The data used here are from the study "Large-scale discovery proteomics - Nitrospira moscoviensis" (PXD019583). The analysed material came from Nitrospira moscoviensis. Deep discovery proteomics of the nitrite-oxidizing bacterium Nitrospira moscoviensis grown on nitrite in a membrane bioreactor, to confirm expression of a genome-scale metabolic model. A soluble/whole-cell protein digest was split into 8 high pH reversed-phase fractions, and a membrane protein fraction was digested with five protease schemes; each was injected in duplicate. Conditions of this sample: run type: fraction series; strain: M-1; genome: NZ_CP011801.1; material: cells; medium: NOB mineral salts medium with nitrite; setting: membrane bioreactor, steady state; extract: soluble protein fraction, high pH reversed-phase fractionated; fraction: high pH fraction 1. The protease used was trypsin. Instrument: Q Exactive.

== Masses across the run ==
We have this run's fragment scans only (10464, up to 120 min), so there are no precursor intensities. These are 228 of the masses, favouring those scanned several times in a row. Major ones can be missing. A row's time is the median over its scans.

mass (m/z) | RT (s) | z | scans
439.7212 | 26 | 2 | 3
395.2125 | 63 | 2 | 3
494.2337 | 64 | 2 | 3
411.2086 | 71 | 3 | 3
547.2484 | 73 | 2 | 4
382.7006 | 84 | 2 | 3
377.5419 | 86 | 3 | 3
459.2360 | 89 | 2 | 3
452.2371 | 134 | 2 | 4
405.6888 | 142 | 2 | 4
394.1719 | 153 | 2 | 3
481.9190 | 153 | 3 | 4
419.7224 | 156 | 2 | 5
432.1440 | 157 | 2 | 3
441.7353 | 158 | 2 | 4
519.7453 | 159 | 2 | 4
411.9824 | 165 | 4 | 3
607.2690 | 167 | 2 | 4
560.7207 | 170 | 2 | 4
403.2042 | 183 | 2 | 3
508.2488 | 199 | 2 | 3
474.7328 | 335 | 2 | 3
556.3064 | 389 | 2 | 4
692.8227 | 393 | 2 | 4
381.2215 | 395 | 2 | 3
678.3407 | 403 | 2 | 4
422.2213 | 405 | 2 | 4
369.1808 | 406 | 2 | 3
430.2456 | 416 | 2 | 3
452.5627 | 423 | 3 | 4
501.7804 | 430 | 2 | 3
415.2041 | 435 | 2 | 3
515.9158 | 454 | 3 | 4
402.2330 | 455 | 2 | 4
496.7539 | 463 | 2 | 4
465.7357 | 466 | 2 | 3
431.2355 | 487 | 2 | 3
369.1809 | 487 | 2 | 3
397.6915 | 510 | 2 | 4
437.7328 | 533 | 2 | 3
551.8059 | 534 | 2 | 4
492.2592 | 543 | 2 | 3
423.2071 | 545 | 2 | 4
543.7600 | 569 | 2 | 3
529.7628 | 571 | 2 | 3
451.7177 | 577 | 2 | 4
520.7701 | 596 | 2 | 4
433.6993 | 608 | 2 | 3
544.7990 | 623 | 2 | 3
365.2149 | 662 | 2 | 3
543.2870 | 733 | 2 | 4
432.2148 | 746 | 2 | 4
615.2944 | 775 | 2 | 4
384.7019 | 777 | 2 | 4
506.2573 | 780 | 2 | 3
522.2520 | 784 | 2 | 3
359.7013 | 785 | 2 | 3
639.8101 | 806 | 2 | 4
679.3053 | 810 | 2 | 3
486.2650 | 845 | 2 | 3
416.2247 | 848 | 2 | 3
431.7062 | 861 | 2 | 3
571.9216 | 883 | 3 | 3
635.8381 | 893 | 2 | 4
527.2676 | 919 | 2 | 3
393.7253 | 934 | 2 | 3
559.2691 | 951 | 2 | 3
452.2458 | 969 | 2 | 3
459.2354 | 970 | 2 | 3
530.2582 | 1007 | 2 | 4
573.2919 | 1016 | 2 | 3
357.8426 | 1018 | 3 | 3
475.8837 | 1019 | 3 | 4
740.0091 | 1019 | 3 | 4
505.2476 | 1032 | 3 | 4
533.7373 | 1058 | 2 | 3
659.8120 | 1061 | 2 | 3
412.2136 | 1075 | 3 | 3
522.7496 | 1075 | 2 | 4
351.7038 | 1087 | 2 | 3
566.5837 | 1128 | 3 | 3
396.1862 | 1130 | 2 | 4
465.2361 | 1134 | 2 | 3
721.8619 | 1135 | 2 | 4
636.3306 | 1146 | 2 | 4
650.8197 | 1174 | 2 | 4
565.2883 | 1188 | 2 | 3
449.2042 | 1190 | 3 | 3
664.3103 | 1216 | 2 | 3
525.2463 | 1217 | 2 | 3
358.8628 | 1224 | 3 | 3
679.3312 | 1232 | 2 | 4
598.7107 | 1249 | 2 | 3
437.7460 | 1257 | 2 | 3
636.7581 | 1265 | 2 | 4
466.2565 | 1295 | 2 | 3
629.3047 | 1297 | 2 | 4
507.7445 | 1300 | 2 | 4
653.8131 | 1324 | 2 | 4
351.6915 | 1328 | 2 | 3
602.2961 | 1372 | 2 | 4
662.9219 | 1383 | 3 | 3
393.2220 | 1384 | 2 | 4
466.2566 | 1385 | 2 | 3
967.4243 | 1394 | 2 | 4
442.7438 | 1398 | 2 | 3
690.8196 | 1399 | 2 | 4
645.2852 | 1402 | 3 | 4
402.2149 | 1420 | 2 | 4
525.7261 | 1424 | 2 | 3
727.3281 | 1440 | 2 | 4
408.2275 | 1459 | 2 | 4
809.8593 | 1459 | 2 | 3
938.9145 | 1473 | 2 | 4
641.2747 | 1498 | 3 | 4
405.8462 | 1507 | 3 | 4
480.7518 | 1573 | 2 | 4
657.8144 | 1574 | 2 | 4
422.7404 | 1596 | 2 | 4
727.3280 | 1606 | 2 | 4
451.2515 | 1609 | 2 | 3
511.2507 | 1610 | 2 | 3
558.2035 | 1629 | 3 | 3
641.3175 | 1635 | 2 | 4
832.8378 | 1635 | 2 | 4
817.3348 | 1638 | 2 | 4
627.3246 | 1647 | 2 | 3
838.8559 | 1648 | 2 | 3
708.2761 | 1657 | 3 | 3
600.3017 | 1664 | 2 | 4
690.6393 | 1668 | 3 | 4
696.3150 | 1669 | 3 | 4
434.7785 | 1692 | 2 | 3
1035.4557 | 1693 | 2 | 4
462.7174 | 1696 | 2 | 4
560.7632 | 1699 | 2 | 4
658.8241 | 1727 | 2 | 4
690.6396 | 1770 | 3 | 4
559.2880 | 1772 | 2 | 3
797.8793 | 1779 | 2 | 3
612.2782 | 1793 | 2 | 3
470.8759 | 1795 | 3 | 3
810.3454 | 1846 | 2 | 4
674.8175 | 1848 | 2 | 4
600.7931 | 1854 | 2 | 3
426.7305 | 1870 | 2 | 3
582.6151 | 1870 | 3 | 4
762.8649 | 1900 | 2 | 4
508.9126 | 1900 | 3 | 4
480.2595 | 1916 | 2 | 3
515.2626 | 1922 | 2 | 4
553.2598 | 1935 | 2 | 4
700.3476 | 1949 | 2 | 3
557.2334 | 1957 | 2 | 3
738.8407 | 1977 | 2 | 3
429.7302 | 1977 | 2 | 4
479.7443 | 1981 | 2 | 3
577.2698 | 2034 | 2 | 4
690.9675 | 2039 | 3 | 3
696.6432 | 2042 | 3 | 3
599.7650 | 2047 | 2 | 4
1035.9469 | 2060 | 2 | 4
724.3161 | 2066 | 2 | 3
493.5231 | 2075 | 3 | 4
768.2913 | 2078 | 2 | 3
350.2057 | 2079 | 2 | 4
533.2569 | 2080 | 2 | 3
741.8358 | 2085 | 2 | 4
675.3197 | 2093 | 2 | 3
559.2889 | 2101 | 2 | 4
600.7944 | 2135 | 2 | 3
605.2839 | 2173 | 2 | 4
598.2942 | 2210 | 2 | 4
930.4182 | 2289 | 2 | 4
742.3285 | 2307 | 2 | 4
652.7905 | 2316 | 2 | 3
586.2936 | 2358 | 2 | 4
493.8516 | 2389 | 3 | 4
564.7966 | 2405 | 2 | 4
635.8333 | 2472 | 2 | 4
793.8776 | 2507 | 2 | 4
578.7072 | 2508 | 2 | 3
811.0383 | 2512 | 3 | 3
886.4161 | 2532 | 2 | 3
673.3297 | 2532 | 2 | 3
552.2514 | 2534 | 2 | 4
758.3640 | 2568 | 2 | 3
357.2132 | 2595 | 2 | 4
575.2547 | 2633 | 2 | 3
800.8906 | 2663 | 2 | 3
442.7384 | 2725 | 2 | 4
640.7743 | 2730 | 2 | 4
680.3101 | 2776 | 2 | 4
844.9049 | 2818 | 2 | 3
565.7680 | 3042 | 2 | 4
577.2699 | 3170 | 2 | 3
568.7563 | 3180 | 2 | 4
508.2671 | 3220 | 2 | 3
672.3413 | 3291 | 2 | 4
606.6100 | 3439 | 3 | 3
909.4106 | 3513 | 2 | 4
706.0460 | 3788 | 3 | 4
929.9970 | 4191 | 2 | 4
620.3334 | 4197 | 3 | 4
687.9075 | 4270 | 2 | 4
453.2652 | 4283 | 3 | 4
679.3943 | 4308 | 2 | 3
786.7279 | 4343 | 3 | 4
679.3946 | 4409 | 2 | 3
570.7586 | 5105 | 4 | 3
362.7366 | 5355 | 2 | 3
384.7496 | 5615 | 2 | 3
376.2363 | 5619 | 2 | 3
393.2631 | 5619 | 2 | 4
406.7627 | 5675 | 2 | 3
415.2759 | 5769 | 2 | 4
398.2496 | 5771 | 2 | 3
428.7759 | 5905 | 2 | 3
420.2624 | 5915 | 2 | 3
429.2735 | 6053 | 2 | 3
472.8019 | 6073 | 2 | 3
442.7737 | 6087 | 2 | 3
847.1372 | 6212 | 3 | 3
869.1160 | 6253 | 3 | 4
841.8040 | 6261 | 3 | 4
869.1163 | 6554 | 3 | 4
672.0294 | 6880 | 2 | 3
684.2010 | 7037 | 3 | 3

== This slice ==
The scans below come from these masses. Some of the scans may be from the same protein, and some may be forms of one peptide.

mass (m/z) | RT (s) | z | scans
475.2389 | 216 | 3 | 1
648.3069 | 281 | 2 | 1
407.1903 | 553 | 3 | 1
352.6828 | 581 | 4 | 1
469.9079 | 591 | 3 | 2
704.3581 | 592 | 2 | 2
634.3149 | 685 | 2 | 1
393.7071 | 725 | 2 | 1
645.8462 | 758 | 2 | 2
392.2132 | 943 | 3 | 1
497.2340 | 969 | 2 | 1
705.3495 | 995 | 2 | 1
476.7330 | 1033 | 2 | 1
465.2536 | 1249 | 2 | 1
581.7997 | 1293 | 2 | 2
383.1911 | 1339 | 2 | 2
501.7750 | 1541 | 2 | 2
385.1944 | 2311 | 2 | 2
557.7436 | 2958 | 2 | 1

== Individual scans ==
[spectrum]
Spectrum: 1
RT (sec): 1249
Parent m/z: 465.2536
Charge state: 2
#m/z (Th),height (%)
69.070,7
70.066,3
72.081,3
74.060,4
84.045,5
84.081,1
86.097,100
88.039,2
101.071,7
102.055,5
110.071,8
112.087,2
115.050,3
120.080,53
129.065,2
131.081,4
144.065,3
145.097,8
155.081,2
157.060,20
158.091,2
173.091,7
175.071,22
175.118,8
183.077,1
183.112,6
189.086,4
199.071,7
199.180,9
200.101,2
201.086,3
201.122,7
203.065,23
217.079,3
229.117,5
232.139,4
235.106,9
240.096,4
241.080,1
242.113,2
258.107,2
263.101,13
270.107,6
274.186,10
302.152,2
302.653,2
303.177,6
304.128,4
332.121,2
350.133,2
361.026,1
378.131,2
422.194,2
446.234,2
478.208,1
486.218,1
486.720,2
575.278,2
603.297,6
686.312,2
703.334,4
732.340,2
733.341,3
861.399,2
First choice: LIQEGDVR (favoured, 75%)
From: Riboflavin biosynthesis protein (ribF, A0A0K2GC60), if the peptide is right
Peak assignments:
L/I immonium: 86.097
y2: 274.186
a2: 199.180
y1: 175.118
Q immonium: 101.071
E-H2O immonium: 84.045
E immonium: 102.055
y6: 703.334
V immonium: 72.081
D immonium: 88.039
y1-NH3: 158.091
y5: 575.278
R-NH3 immonium: 112.087
y4: 446.234
y6-NH3: 686.312

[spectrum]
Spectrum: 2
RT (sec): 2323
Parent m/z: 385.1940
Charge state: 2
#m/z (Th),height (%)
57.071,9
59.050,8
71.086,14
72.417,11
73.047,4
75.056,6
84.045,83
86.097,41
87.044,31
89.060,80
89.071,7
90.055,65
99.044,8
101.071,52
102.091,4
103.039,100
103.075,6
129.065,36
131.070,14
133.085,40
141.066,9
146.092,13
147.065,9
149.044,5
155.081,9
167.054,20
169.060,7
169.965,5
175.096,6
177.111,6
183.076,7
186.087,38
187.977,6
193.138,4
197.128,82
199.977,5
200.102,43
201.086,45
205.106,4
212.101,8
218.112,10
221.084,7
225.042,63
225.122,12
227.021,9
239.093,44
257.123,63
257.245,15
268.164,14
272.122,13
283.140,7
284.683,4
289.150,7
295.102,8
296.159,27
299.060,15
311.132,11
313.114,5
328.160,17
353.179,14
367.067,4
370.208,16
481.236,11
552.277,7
First choice: [Gln->pyro-Glu]-QLAGQAQA (secure, 99%)
From: Pyruvate:ferredoxin oxidoreductase, beta subunit (porB, A0A0K2G8G1)
Peak assignments:
a1: 84.045
a2: 197.128
y1: 90.055
internal AGQ: 257.123
Q immonium: 101.071
y2-NH3: 201.086
y2-H2O: 200.102
L/I immonium: 86.097
b3: 296.159
internal QAQ: 328.160
internal LAGQ: 370.208
b4: 353.179
a3: 268.164
y3-NH3: 272.122
b2: 225.122
b5: 481.236
y2: 218.112
b6: 552.277
y3: 289.150

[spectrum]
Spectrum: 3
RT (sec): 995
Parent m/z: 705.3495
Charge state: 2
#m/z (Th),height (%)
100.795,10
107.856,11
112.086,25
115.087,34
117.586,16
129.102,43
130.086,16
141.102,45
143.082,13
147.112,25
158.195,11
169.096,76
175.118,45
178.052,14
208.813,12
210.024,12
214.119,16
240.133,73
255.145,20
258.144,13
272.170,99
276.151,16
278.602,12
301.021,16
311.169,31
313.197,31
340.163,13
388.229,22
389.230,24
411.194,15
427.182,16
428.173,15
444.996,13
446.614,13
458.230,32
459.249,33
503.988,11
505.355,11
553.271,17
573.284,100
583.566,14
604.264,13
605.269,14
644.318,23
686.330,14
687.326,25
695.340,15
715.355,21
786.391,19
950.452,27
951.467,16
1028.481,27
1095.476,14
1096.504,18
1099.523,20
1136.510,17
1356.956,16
First choice: AAPAAGGGAAAAPAEEK (secure, 99%)
From: Multifunctional fusion protein (rplJL, A0A0K2G9H7)
Peak assignments:
y5: 573.284
b3: 240.133
y1-H2O: 129.102
a2: 115.087
y4-H2O: 458.230
b4: 311.169
y12: 1028.481
y1: 147.112
y6: 644.318
y7: 715.355
y13: 1099.523
y8: 786.391
b8: 553.271
y2: 276.151
y1-NH3: 130.086
internal AAA: 214.119
b10: 695.340
internal PAAGGG: 411.194
y2-H2O: 258.144
b2: 143.082

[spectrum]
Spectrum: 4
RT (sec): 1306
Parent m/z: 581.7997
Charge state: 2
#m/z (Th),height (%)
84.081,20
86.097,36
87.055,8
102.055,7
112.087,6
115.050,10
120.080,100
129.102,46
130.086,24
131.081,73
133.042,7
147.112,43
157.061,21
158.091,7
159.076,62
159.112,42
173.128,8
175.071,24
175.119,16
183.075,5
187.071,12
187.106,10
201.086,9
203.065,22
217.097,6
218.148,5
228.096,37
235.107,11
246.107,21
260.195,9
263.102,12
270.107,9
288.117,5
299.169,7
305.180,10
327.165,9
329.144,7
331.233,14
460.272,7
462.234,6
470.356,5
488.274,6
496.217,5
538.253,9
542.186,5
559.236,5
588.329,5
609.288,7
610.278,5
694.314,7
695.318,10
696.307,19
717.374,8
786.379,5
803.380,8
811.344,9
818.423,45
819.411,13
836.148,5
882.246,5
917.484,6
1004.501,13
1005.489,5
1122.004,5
First choice: SASVTEQEALK (secure, 99%)
From: Membrane-bound serine protease (NITMOv2_0376, A0A0K2G882)
Peak assignments:
a2: 131.081
b2: 159.076
y1-H2O: 129.102
y7: 818.423
y1: 147.112
b3-H2O: 228.096
L/I immonium: 86.097
y1-NH3: 130.086
b3: 246.107
K-NH3 immonium: 84.081
y3: 331.233
b4-H2O: 327.165
y2: 260.195
y6: 717.374
y4: 460.272
internal QEA: 329.144
E immonium: 102.055
y8: 917.484
y5: 588.329

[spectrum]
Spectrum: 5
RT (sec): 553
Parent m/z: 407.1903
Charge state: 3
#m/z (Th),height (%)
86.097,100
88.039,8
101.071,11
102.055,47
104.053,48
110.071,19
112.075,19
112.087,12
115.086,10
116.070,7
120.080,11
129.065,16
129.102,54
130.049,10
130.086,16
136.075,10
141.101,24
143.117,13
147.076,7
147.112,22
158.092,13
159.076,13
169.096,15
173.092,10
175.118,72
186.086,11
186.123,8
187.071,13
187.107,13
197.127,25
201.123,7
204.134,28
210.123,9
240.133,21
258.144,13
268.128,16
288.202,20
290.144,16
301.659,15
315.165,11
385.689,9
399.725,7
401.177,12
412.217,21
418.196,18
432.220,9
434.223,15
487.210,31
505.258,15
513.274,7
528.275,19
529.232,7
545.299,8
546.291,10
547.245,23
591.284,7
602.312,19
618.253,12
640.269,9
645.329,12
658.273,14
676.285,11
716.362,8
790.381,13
First choice: KGEGDMPATEGK (secure, 99%)
From: Multifunctional fusion protein (rplJL, A0A0K2G9H7)
Peak assignments:
y1-H2O: 129.102
M immonium: 104.053
E immonium: 102.055
b5: 487.210
y2: 204.134
y1: 147.112
y6: 602.312
y1-NH3: 130.086
y6²⁺: 301.659
y5: 505.258
b2-NH3: 169.096
y4: 434.223
y2-NH3: 187.107
b6: 618.253
b3: 315.165
D immonium: 88.039
b2: 186.123

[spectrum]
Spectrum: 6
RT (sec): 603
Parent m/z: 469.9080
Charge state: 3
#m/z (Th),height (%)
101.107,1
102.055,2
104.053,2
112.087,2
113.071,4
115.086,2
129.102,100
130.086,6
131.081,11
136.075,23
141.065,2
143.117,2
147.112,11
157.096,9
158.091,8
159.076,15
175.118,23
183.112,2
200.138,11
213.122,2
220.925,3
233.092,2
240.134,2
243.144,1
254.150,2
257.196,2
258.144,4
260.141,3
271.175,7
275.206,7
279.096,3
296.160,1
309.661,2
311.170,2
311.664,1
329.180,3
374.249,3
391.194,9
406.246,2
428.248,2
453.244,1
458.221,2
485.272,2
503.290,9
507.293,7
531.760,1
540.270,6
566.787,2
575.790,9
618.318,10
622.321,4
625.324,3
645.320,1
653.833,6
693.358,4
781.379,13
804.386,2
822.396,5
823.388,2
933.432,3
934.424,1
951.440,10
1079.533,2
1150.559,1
First choice: TGVAKEEADTMKK (secure, 99%)
From: Multifunctional fusion protein (rplJL, A0A0K2G9H7)
Peak assignments:
y1-H2O: 129.102
b2: 159.076
a2: 131.081
y1: 147.112
y8: 951.440
y10²⁺: 575.790
y2: 275.206
y4: 507.293
y1-NH3: 130.086
y9²⁺: 540.270
y12²⁺: 653.833
y7: 822.396
y5: 622.321
b3: 258.144
y6: 693.358
y8-H2O: 933.432
b4: 329.180
y11²⁺: 625.324
y3: 406.246
y4²⁺: 254.150
b3-H2O: 240.134
M immonium: 104.053
y10-H2O²⁺: 566.787
y2-H2O: 257.196
internal VAKE: 428.248
b2-H2O: 141.065
y9: 1079.533
internal AKEE: 458.221
E immonium: 102.055
b4-H2O: 311.170
y7-H2O: 804.386
y9-NH3²⁺: 531.760
y12-NH3²⁺: 645.320
y5²⁺: 311.664
K immonium: 101.107

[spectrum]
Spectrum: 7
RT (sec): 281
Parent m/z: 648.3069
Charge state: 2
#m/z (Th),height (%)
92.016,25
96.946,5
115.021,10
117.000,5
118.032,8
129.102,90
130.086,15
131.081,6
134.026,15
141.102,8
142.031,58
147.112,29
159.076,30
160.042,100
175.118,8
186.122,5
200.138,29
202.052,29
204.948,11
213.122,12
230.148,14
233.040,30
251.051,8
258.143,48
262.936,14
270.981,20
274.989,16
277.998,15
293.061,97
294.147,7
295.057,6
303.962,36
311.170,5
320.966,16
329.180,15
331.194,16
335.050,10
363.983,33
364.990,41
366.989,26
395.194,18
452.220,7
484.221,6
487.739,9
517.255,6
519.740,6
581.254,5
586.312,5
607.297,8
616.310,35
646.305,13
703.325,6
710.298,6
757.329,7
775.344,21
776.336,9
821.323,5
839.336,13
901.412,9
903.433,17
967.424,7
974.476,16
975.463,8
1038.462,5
Compared with scan 6, the neutral mass is about 112.10 Da lighter. Shared peaks include that scan's b2, b3, b4 and y1. Shifted by that mass: that scan's y3 to 294.147 (y2 here), y4 to 395.194 (y3 here), y6 to 581.254 (y5 here), y7 to 710.298 (y6 here), y8 to 839.336 (y7 here).
First choice: TGVAKEEADTM[Oxidation]K (secure, 99%)
From: Multifunctional fusion protein (rplJL, A0A0K2G9H7)
Peak assignments:
y1-H2O: 129.102
b3: 258.143
precursor-CH4SO²⁺: 616.310
b2: 159.076
y1: 147.112
y7-CH4SO: 775.344
y3: 395.194
y8-CH4SO: 903.433
y9-CH4SO: 974.476
y3-CH4SO: 331.194
b4: 329.180
y1-NH3: 130.086
a3: 230.148
y6-CH4SO: 646.305
y7: 839.336
b9: 901.412
y9-CH4SO²⁺: 487.739
y2: 294.147
y8-CH4SO²⁺: 452.220
a2: 131.081
y8²⁺: 484.221
y6: 710.298
y5-CH4SO: 517.255
y9²⁺: 519.740
y9: 1038.462
b6: 586.312
y7-H2O: 821.323
b4-H2O: 311.170
y5: 581.254

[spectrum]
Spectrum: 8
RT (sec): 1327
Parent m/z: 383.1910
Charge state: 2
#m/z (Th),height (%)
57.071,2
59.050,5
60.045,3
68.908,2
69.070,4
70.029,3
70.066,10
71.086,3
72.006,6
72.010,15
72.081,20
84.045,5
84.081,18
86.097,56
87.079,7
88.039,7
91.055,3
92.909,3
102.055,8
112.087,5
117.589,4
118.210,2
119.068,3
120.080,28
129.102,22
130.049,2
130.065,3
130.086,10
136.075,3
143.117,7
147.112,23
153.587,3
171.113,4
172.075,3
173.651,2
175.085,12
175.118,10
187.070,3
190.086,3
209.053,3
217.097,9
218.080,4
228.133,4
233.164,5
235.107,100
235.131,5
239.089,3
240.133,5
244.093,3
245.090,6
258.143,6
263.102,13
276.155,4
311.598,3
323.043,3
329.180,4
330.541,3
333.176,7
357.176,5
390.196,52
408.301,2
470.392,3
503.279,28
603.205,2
First choice: DFIGGEK (probable, 95%)
From: Multifunctional fusion protein (rplJL, A0A0K2G9H7)
Peak assignments:
a2: 235.107
L/I immonium: 86.097
y4: 390.196
F immonium: 120.080
y5: 503.279
y1: 147.112
y1-H2O: 129.102
K-NH3 immonium: 84.081
b2: 263.102
y1-NH3: 130.086
E immonium: 102.055
y3: 333.176
a1: 88.039
internal IG-CO: 143.117
y2-H2O: 258.143
b2-H2O: 245.090
E-H2O immonium: 84.045
internal IGGE: 357.176
y2: 276.155
internal IG: 171.113
internal IGG: 228.133
internal GE: 187.070
internal GGE: 244.093

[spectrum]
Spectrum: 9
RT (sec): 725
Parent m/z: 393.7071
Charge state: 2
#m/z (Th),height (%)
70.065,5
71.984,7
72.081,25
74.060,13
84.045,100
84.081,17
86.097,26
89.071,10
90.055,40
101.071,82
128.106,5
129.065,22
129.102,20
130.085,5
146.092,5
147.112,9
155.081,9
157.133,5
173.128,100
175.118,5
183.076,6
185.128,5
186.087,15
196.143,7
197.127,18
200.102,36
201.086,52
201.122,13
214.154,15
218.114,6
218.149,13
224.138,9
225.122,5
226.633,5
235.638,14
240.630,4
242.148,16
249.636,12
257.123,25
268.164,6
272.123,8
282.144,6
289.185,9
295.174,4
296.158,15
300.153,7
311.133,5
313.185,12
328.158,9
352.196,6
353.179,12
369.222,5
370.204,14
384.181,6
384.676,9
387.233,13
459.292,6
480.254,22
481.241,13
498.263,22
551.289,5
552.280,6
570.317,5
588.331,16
Compared with scan 2, this peptide measures about 17.03 Da heavier. The peaks in common include scan 2's y1 and y2. Moved by the same mass: that scan's b2 to 242.148, b3 to 313.185, b4 to 370.204, b5 to 498.263.
First choice: QLAGQAQA (secure, 99%)
From: Pyruvate:ferredoxin oxidoreductase, beta subunit (porB, A0A0K2G8G1)
Peak assignments:
Q-NH3 immonium: 84.045
a1: 101.071
y2-NH3: 201.086
y1: 90.055
y2-H2O: 200.102
L/I immonium: 86.097
internal AGQ: 257.123
b5-H2O: 480.254
b5: 498.263
b2: 242.148
b3-NH3: 296.158
a2: 214.154
b4: 370.204
b5-NH3: 481.241
b3: 313.185
b4-NH3: 353.179
b2-H2O: 224.138
internal QAQ: 328.158
y3-NH3: 272.123
b6-NH3: 552.280
y2: 218.114
b4-H2O: 352.196
b6-H2O: 551.289
b2-NH3: 225.122
b3-H2O: 295.174

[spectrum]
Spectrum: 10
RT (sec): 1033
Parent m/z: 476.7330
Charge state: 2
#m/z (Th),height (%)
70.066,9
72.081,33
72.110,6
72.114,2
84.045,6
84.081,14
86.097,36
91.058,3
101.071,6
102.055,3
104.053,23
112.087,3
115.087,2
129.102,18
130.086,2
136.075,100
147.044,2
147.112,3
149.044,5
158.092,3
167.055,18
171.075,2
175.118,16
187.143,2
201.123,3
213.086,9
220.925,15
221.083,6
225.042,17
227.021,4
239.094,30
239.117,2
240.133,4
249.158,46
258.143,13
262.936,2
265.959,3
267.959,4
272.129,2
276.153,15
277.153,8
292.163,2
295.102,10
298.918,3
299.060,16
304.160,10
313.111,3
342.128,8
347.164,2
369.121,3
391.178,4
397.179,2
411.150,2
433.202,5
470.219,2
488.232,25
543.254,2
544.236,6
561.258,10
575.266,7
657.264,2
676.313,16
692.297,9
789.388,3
First choice: YLTSPDEK (secure, 99%)
From: Riboflavin biosynthesis protein (ribF, A0A0K2GC60)
Peak assignments:
Y immonium: 136.075
a2: 249.158
L/I immonium: 86.097
y4: 488.232
y1-H2O: 129.102
y6: 676.313
y2: 276.153
K-NH3 immonium: 84.081
y2-H2O: 258.143
internal PD: 213.086
P immonium: 70.066
internal PDE: 342.128
b2: 277.153
y5: 575.266
E-H2O immonium: 84.045
y3: 391.178
y1: 147.112
E immonium: 102.055
y7: 789.388
y4-H2O: 470.219
y1-NH3: 130.086

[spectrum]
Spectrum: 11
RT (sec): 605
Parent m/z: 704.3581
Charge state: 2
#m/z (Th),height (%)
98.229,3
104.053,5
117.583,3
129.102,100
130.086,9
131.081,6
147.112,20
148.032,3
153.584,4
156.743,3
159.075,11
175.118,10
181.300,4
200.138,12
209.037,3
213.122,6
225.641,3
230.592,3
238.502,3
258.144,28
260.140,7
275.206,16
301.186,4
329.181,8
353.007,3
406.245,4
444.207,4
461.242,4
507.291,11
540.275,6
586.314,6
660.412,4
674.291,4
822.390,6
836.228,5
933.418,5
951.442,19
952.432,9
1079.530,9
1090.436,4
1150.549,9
Same neutral mass as scan 6, at another charge and at about the same time. Recurring here: scan 6's y1, y2, y3, y4, y7, y8, y9 and y9²⁺.
First choice: TGVAKEEADTMKK (secure, 99%)
From: Multifunctional fusion protein (rplJL, A0A0K2G9H7)
Peak assignments:
y1-H2O: 129.102
b3: 258.144
y1: 147.112
y8: 951.442
y2: 275.206
internal AK: 200.138
y4: 507.291
b2: 159.075
y10: 1150.549
y9: 1079.530
y1-NH3: 130.086
b4: 329.181
internal MK: 260.140
a2: 131.081
b6: 586.314
y7: 822.390
y9²⁺: 540.275
M immonium: 104.053
y8-H2O: 933.418
y3: 406.245
a4: 301.186

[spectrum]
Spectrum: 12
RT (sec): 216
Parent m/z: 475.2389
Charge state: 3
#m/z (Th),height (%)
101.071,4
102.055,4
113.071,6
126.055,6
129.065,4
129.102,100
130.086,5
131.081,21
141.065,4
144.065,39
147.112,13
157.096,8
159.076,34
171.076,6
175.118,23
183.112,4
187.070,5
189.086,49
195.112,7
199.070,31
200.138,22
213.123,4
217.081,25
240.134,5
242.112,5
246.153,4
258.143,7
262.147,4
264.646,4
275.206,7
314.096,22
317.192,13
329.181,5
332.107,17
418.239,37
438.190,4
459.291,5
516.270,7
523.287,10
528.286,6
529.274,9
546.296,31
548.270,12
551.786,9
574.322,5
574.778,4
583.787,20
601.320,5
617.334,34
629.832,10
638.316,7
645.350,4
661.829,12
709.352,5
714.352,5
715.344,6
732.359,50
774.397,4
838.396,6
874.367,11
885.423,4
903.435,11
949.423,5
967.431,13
Relative to scan 6, this peptide measures about 15.99 Da heavier. Recurring here: that scan's b2, b3, b4, y1 and y2. Shifted by that mass, divided by the ion's charge: scan 6's y4 to 523.287, y4²⁺ to 262.147, y5 to 638.316, y6 to 709.352, y7 to 838.396.
First choice: TGVAKEEADTM[Oxidation]KK (secure, 99%)
From: Multifunctional fusion protein (rplJL, A0A0K2G9H7)
Peak assignments:
y1-H2O: 129.102
b2: 159.076
a2: 131.081
y10²⁺: 583.787
y8: 967.431
y1: 147.112
y9²⁺: 548.270
y12²⁺: 661.829
y8-CH4SO: 903.435
y4: 523.287
y12-CH4SO²⁺: 629.832
y10-CH4SO²⁺: 551.786
b3: 258.143
y9-CH4SO²⁺: 516.270
y5: 638.316
y2: 275.206
y7: 838.396
b4: 329.181
y6: 709.352
b3-H2O: 240.134
y1-NH3: 130.086
y4-CH4SO: 459.291
y8-H2O: 949.423
y7-CH4SO: 774.397
y10-H2O²⁺: 574.778
E immonium: 102.055
y4²⁺: 262.147
y6-CH4SO: 645.350
b2-H2O: 141.065
Another precursor seems to contribute: DTDAQTAAR (2+, m/z 474.72): y1 175.118, b2 217.081, y2 246.153, y3 317.192, b3 332.107, y4 418.239, y5 546.296, y6 617.334, y7 732.359

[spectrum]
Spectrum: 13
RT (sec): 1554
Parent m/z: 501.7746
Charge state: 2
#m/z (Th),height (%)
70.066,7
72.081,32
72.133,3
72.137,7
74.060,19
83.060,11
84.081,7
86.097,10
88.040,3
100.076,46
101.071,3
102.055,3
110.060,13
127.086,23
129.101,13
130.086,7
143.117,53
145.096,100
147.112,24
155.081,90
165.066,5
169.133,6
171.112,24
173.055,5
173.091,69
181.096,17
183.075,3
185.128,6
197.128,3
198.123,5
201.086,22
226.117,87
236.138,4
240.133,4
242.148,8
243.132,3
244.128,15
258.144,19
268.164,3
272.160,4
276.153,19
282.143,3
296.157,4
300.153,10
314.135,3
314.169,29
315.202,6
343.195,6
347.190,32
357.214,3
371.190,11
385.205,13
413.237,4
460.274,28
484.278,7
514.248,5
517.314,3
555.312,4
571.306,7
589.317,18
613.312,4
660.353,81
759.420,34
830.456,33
First choice: ATAVAELAEK (secure, 99%)
From: Multifunctional fusion protein (rplJL, A0A0K2G9H7)
Peak assignments:
a2: 145.096
b2-H2O: 155.081
b3-H2O: 226.117
y6: 660.353
b2: 173.091
internal AV-CO: 143.117
y7: 759.420
y8: 830.456
V immonium: 72.081
y3: 347.190
internal AEL: 314.169
y4: 460.274
y1: 147.112
internal AV: 171.112
internal AE: 201.086
y2: 276.153
y2-H2O: 258.144
T immonium: 74.060
y5: 589.317
b3: 244.128
internal AELA: 385.205
y1-H2O: 129.101
internal AVAE: 371.190
L/I immonium: 86.097
internal VAE: 300.153
internal AVA: 242.148
y1-NH3: 130.086
y5-H2O: 571.306
K-NH3 immonium: 84.081
a4: 315.202
b4: 343.195
internal LA: 185.128
internal TAV: 272.160
internal AEL-H2O: 296.157
internal VAEL: 413.237
internal EL: 243.132
internal VAE-H2O: 282.143
E immonium: 102.055
internal AE-H2O: 183.075

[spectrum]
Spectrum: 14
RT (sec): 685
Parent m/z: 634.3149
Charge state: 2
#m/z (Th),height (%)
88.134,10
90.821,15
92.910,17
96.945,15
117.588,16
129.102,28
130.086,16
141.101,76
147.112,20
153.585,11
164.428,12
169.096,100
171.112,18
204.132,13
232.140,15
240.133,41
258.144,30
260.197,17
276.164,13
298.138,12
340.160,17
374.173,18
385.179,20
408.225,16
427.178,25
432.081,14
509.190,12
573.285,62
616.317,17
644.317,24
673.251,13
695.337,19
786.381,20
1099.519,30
Compared with scan 3, this peptide measures about 142.07 Da lighter. Recurring here: scan 3's y1, y5, y6 and y13. Moved by the same mass: that scan's b4 to 169.096 (b2 here).
First choice: PAAGGGAAAAPAEEK (probable, 90%)
From: Multifunctional fusion protein (rplJL, A0A0K2G9H7)
Peak assignments:
b2: 169.096
a2: 141.101
y5: 573.285
b3: 240.133
y2-H2O: 258.144
y13: 1099.519
y1-H2O: 129.102
internal PAEE: 427.178
y6: 644.317
y1: 147.112
b10: 695.337
y1-NH3: 130.086
internal PAE: 298.138

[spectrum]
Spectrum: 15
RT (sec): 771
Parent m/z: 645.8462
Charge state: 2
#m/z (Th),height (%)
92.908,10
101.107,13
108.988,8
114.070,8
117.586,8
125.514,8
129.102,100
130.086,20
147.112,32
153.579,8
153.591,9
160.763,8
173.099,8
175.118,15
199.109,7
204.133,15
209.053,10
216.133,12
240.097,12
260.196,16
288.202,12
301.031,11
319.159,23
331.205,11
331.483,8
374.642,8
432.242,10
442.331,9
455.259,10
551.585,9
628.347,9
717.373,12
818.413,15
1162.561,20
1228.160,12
Compared with scan 4, this peptide measures about 128.09 Da heavier. Shared peaks include that scan's y1, y2, y6 and y7.
First choice: KSASVTEQEALK (probable, 90%)
From: Membrane-bound serine protease (NITMOv2_0376, A0A0K2G882)
Peak assignments:
y1-H2O: 129.102
y1: 147.112
y1-NH3: 130.086
y2: 260.196
y7: 818.413
a1: 101.107
y6: 717.373
b2: 216.133
b5-H2O: 455.259
b2-NH3: 199.109

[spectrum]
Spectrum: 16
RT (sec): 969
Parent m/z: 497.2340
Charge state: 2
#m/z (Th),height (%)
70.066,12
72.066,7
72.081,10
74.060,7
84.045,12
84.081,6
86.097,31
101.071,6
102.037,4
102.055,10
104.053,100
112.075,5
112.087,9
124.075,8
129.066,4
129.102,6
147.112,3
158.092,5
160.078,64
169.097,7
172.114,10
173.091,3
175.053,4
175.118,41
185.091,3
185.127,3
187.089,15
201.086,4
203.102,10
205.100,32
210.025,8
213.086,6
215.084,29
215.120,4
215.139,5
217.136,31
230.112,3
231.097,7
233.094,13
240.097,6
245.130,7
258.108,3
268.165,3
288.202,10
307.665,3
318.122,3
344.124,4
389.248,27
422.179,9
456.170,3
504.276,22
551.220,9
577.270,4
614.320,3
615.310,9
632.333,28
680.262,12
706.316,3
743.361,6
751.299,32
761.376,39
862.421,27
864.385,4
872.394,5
First choice: MTEQDTIR (secure, 99%)
From: Hemerythrin-like domain-containing protein (NITMOv2_3944, A0A0K2GHI6)
Peak assignments:
M immonium: 104.053
y1: 175.118
y6: 761.376
a2: 205.100
L/I immonium: 86.097
b2-H2O: 215.084
y5: 632.333
y7: 862.421
y3: 389.248
y4: 504.276
b2: 233.094
E-H2O immonium: 84.045
E immonium: 102.055
internal TE-CO: 203.102
y2: 288.202
y5-NH3: 615.310
R-NH3 immonium: 112.087
T immonium: 74.060
internal TE: 231.097
y6-H2O: 743.361
internal EQ-H2O: 240.097
internal TE-H2O: 213.086
Q immonium: 101.071
y1-NH3: 158.092
internal TI: 215.139
b3-H2O: 344.124
y5-H2O: 614.320
internal EQ-CO: 230.112
y5-H2O²⁺: 307.665
internal EQ: 258.108

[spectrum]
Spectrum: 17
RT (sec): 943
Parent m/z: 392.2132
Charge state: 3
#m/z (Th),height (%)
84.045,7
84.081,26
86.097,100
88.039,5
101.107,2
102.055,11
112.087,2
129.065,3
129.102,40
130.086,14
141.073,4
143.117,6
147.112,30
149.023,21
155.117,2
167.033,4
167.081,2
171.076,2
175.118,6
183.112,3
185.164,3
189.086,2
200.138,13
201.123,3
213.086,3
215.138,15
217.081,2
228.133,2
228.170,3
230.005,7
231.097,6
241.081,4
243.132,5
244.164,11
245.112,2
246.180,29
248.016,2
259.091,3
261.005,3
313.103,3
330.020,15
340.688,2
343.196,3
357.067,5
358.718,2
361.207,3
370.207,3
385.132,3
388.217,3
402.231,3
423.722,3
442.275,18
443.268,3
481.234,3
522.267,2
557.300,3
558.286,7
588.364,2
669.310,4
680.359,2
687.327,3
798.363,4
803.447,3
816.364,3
First choice: LEESGAKVDVK (secure, 99%)
From: Multifunctional fusion protein (rplJL, A0A0K2G9H7)
Peak assignments:
L/I immonium: 86.097
y1-H2O: 129.102
y1: 147.112
y2: 246.180
K-NH3 immonium: 84.081
a2: 215.138
y1-NH3: 130.086
internal AK: 200.138
E immonium: 102.055
E-H2O immonium: 84.045
internal EE-CO: 231.097
b2: 243.132
D immonium: 88.039
internal EE-H2O: 241.081
y8: 803.447
y3-H2O: 343.196
y2-H2O: 228.170
y3: 361.207
internal EE: 259.091
internal GA: 129.065
y8²⁺: 402.231
K immonium: 101.107
y5: 588.364
internal ES: 217.081
internal ES-CO: 189.086
y10-H2O²⁺: 522.267
y7²⁺: 358.718

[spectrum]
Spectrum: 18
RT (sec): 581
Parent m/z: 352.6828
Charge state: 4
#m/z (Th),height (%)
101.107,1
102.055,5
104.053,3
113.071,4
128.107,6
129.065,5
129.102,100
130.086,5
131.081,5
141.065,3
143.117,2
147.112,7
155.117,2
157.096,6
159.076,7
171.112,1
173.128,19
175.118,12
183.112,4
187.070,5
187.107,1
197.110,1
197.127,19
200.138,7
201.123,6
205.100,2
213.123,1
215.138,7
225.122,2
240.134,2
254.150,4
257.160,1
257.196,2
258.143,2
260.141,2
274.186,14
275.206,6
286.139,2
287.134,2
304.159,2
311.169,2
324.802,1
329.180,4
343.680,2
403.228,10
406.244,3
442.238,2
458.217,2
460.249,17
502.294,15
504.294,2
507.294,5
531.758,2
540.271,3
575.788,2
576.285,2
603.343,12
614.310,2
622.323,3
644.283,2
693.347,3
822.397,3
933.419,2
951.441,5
Same neutral mass as scan 6, at another charge and at about the same time. Recurring here: that scan's y3, y4, y4²⁺, y5, y7, y8, y9²⁺ and y10²⁺.
First choice: TGVAKEEADTMKK (secure, 99%)
From: Multifunctional fusion protein (rplJL, A0A0K2G9H7)
Peak assignments:
y1-H2O: 129.102
b2: 159.076
y1: 147.112
y2: 275.206
a2: 131.081
y1-NH3: 130.086
y8: 951.441
E immonium: 102.055
y4: 507.294
y4²⁺: 254.150
b4: 329.180
y9²⁺: 540.271
b2-H2O: 141.065
y7: 822.397
y5: 622.323
M immonium: 104.053
y3: 406.244
y10²⁺ 13C: 576.285
y2-H2O: 257.196
b3-H2O: 240.134
b3: 258.143
b4-H2O: 311.169
y10²⁺: 575.788
y9-NH3²⁺: 531.758
K immonium: 101.107

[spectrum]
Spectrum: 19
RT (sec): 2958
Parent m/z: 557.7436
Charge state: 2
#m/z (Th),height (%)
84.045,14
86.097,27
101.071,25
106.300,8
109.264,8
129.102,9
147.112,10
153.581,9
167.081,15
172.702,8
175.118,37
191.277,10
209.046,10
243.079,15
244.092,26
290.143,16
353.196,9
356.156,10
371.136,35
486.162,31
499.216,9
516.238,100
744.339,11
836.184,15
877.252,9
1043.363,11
First choice: [Gln->pyro-Glu]-QMQDIPEDR (secure, 99%)
From: Hemerythrin-like domain-containing protein (NITMOv2_3944, A0A0K2GHI6)
Peak assignments:
y4: 516.238
y1: 175.118
b3: 371.136
b4: 486.162
L/I immonium: 86.097
internal QD: 244.092
Q immonium: 101.071
y2: 290.143
b2: 243.079
a1: 84.045
y6: 744.339
y4-NH3: 499.216

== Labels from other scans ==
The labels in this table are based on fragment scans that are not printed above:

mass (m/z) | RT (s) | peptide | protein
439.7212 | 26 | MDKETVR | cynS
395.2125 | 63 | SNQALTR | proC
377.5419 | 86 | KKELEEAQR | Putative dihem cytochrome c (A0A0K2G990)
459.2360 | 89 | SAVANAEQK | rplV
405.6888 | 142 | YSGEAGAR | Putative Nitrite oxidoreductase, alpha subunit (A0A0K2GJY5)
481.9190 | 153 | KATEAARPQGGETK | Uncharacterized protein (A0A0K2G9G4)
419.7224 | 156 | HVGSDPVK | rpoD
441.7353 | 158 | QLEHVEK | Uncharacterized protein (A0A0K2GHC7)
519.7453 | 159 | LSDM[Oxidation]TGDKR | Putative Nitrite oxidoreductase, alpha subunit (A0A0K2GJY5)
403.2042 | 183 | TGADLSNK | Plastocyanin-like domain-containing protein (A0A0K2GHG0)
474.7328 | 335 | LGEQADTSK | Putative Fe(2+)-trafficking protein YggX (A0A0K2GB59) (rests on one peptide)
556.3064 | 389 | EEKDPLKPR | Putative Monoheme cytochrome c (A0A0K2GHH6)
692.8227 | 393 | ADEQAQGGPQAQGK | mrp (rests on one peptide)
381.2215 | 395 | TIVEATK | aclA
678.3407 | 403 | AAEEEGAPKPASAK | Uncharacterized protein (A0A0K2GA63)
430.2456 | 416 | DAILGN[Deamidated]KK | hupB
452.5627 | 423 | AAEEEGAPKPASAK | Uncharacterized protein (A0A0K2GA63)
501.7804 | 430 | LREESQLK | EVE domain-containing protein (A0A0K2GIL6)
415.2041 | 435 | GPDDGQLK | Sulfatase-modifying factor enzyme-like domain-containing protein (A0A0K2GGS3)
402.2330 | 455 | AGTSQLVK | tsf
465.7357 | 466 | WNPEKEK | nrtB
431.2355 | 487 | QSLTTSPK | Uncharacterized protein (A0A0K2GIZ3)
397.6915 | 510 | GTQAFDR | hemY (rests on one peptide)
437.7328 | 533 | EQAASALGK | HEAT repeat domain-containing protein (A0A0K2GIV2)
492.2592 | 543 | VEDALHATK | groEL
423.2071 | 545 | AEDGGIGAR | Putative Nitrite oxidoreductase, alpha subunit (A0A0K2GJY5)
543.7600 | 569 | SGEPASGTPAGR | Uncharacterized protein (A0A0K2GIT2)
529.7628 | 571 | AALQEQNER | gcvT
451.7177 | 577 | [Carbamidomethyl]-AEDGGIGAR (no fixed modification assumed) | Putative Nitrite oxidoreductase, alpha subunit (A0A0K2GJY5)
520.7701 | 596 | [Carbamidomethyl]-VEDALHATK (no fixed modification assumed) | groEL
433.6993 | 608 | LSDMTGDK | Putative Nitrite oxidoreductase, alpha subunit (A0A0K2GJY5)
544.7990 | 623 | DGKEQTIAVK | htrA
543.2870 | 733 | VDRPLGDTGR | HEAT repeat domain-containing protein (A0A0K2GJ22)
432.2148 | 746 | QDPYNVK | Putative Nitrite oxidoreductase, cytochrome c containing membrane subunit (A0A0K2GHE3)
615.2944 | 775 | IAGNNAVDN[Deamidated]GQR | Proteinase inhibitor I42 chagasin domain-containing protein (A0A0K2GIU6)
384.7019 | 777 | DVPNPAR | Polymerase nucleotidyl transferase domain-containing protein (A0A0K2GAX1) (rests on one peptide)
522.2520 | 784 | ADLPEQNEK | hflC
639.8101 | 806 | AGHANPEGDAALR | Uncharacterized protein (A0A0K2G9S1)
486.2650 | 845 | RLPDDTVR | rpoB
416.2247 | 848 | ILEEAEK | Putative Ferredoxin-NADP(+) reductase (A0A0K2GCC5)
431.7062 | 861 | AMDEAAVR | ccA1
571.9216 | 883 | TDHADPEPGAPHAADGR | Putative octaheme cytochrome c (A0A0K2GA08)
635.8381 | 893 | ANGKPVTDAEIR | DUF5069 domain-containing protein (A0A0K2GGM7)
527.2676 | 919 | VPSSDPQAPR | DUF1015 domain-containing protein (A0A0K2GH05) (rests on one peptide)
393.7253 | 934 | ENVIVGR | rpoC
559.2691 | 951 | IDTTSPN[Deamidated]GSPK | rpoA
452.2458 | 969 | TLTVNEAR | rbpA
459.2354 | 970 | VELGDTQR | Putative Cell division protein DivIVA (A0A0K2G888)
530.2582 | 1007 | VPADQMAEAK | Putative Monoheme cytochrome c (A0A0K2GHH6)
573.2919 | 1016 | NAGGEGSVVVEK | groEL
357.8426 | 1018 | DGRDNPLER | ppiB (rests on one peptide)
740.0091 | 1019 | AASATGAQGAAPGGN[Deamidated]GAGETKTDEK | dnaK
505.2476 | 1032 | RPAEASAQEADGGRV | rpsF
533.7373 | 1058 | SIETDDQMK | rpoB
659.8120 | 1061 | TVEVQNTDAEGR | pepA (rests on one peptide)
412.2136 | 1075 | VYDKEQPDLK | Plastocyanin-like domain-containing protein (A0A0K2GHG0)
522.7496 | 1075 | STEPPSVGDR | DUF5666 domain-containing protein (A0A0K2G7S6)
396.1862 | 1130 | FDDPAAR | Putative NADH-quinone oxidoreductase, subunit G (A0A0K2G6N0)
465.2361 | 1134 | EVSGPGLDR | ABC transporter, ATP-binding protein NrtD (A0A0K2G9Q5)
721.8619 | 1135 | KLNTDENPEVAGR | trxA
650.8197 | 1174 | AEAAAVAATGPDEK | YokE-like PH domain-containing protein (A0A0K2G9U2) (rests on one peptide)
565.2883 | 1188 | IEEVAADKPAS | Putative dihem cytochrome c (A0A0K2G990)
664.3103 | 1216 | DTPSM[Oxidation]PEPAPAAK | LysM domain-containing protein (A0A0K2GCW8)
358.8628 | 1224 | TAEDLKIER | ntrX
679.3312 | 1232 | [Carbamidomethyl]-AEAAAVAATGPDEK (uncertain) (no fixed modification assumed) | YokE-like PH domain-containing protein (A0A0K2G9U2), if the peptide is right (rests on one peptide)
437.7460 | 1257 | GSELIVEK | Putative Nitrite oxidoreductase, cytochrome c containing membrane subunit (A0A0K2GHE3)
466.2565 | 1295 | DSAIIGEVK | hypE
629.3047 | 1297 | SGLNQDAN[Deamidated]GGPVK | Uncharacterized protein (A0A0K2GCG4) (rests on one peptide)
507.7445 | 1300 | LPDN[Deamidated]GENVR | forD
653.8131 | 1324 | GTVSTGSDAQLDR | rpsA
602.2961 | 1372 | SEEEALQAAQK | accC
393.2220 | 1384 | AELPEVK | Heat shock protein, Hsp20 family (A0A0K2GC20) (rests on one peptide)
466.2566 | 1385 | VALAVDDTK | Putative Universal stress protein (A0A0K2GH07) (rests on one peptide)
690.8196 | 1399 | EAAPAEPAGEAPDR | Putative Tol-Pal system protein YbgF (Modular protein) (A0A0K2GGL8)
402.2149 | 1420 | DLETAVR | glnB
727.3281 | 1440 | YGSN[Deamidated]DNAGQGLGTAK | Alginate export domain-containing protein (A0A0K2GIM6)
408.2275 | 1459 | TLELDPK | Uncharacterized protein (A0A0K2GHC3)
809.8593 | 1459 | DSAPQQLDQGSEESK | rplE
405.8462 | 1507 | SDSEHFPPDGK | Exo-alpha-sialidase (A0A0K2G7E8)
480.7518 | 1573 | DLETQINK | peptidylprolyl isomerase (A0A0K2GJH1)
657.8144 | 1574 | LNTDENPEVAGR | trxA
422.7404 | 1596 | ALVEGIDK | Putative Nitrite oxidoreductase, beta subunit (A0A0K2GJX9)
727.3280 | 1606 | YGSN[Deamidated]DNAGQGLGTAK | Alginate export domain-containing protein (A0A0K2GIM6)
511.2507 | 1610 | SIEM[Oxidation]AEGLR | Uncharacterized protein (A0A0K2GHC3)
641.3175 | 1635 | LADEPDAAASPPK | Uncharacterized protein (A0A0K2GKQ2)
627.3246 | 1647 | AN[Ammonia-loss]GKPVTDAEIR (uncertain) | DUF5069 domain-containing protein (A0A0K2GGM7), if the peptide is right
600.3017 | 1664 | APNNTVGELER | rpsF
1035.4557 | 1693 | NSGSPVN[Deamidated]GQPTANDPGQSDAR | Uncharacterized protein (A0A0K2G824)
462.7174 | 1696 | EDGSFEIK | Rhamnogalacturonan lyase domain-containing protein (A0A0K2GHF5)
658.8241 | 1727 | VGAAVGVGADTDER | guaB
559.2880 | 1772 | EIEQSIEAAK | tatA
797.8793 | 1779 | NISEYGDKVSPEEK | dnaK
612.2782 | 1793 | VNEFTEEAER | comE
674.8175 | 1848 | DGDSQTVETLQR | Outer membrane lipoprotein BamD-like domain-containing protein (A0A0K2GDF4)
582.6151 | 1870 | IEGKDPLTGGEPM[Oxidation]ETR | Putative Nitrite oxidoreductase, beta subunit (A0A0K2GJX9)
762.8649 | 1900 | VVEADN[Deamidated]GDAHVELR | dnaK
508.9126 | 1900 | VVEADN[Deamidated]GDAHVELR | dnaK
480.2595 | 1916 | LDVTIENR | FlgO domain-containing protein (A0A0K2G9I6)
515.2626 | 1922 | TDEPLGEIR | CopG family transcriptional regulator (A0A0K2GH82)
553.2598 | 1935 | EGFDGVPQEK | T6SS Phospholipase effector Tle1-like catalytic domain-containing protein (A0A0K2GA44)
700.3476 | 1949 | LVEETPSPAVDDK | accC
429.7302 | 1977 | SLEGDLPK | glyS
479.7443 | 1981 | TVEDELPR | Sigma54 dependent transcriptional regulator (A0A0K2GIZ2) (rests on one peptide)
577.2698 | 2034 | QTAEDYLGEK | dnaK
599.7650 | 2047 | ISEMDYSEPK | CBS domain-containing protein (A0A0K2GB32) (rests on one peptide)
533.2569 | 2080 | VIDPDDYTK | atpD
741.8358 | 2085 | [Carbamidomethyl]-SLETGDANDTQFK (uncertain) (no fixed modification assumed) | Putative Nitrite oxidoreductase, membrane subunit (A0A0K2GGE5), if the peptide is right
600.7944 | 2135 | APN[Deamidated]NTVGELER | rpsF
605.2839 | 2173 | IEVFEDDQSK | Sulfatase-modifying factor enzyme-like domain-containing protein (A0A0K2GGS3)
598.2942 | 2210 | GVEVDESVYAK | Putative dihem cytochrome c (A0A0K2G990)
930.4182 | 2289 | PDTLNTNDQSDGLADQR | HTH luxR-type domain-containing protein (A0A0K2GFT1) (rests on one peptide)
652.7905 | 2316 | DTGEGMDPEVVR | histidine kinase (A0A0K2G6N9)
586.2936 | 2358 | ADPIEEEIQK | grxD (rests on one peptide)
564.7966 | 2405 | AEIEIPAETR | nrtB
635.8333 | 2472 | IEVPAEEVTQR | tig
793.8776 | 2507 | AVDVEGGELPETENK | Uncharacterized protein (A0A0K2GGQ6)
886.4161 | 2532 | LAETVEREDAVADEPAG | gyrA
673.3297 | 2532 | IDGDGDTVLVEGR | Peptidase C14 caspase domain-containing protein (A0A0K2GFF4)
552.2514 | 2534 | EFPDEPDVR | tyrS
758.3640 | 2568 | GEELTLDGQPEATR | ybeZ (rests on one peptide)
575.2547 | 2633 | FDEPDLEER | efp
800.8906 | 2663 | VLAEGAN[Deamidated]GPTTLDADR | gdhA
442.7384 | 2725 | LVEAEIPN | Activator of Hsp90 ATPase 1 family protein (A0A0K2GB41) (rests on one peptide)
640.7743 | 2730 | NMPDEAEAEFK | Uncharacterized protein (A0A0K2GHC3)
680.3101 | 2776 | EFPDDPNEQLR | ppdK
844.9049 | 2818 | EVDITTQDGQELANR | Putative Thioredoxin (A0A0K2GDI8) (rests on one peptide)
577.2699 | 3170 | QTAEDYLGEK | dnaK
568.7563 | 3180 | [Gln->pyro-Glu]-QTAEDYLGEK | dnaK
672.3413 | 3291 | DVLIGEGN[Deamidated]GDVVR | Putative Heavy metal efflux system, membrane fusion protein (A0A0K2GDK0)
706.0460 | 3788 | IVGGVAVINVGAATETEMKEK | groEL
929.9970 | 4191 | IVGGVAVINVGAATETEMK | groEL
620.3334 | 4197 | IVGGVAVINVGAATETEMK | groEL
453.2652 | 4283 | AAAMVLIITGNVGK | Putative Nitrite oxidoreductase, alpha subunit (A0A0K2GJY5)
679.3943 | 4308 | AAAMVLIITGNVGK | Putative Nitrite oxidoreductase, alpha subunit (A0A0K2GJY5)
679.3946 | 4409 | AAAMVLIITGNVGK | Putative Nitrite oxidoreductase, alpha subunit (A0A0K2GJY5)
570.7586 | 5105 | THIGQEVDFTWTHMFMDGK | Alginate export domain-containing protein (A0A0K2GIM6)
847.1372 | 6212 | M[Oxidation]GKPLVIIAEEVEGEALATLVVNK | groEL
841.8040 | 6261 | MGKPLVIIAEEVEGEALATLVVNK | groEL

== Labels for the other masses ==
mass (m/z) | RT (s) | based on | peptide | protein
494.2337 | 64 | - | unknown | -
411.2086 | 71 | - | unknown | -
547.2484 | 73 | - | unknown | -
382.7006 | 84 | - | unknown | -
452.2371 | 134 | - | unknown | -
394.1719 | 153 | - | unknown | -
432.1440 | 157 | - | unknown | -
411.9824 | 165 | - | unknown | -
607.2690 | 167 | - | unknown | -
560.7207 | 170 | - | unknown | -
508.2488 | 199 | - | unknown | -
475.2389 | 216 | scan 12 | TGVAKEEADTM[Oxidation]KK | rplJL
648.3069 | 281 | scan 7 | TGVAKEEADTM[Oxidation]K | rplJL
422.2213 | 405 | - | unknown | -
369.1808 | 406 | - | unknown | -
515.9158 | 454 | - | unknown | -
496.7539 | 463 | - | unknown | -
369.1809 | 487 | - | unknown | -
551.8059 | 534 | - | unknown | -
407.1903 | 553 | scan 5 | KGEGDMPATEGK | rplJL
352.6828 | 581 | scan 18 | TGVAKEEADTMKK | rplJL
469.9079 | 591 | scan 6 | TGVAKEEADTMKK | rplJL
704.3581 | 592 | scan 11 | TGVAKEEADTMKK | rplJL
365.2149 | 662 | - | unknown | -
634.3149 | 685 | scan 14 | PAAGGGAAAAPAEEK | rplJL
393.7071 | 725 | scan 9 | QLAGQAQA | porB
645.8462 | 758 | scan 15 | KSASVTEQEALK | Membrane-bound serine protease (A0A0K2G882)
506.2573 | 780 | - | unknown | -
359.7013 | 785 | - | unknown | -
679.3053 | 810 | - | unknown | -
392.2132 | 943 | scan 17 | LEESGAKVDVK | rplJL
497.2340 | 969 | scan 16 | MTEQDTIR | Hemerythrin-like domain-containing protein (A0A0K2GHI6)
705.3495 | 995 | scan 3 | AAPAAGGGAAAAPAEEK | rplJL
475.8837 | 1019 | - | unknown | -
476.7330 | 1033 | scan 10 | YLTSPDEK | ribF
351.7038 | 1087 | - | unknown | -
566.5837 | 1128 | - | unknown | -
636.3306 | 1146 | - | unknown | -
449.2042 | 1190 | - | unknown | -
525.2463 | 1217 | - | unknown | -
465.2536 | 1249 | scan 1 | LIQEGDVR (uncertain) | ribF, if the peptide is right
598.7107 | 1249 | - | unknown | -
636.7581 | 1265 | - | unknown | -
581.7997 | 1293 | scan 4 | SASVTEQEALK | Membrane-bound serine protease (A0A0K2G882)
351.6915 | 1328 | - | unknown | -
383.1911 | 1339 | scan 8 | DFIGGEK | rplJL
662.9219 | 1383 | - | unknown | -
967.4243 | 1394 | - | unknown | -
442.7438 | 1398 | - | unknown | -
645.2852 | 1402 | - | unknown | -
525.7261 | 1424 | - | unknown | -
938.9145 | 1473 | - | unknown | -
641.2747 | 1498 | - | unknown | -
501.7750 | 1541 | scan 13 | ATAVAELAEK | rplJL
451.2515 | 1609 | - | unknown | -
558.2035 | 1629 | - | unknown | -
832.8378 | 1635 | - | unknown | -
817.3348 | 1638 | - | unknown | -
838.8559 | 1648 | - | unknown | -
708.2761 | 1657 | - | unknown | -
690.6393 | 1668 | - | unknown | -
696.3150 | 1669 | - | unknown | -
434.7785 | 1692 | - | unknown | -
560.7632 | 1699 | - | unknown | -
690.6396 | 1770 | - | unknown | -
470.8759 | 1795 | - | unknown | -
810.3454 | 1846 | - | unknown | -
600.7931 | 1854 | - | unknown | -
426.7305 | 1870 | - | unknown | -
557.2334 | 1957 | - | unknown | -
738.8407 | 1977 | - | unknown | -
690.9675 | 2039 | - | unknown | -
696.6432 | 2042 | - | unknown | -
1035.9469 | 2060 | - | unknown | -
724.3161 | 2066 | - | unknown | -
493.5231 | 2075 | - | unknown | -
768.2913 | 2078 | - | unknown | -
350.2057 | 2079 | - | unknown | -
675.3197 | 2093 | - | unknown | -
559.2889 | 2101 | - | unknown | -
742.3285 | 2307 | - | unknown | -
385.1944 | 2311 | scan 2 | [Gln->pyro-Glu]-QLAGQAQA | porB
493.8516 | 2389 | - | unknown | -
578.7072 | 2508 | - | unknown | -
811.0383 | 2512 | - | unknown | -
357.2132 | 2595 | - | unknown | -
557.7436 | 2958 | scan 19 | [Gln->pyro-Glu]-QMQDIPEDR | Hemerythrin-like domain-containing protein (A0A0K2GHI6)
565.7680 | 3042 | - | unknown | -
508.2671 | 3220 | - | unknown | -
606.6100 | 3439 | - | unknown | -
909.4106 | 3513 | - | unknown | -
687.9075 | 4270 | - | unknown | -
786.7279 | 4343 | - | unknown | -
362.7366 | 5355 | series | likely an ethoxylated polymer, one of a series 44.026 Da apart in neutral mass | -
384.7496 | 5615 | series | likely an ethoxylated polymer, one of a series 44.026 Da apart in neutral mass | -
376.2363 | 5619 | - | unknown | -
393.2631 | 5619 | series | likely an ethoxylated polymer, one of a series 44.026 Da apart in neutral mass | -
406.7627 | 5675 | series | likely an ethoxylated polymer, one of a series 44.026 Da apart in neutral mass | -
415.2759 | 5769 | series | likely an ethoxylated polymer, one of a series 44.026 Da apart in neutral mass | -
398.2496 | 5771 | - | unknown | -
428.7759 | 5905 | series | likely an ethoxylated polymer, one of a series 44.026 Da apart in neutral mass | -
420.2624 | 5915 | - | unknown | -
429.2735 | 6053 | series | likely an ethoxylated polymer, one of a series 44.026 Da apart in neutral mass | -
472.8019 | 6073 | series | likely an ethoxylated polymer, one of a series 44.026 Da apart in neutral mass | -
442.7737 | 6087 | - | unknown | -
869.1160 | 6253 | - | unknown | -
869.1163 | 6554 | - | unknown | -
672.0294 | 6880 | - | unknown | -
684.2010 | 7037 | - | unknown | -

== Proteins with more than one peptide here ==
- Scans 3, 5, 6, 7, 8, 11, 12, 13, 14, 17 and 18: 8 peptides of Multifunctional fusion protein (rplJL, A0A0K2G9H7). These scans cover residues 7-16, 96-102, 174-185, 226-242, 288-300 and 302-312 of its 312 residues.
- Scans 4 and 15: 2 peptides of Membrane-bound serine protease (NITMOv2_0376, A0A0K2G882). These scans cover residues 183-194 of its 446 residues.
- Scans 16 and 19: 2 peptides of Hemerythrin-like domain-containing protein (NITMOv2_3944, A0A0K2GHI6). These scans cover residues 1-8 and 143-151 of its 161 residues.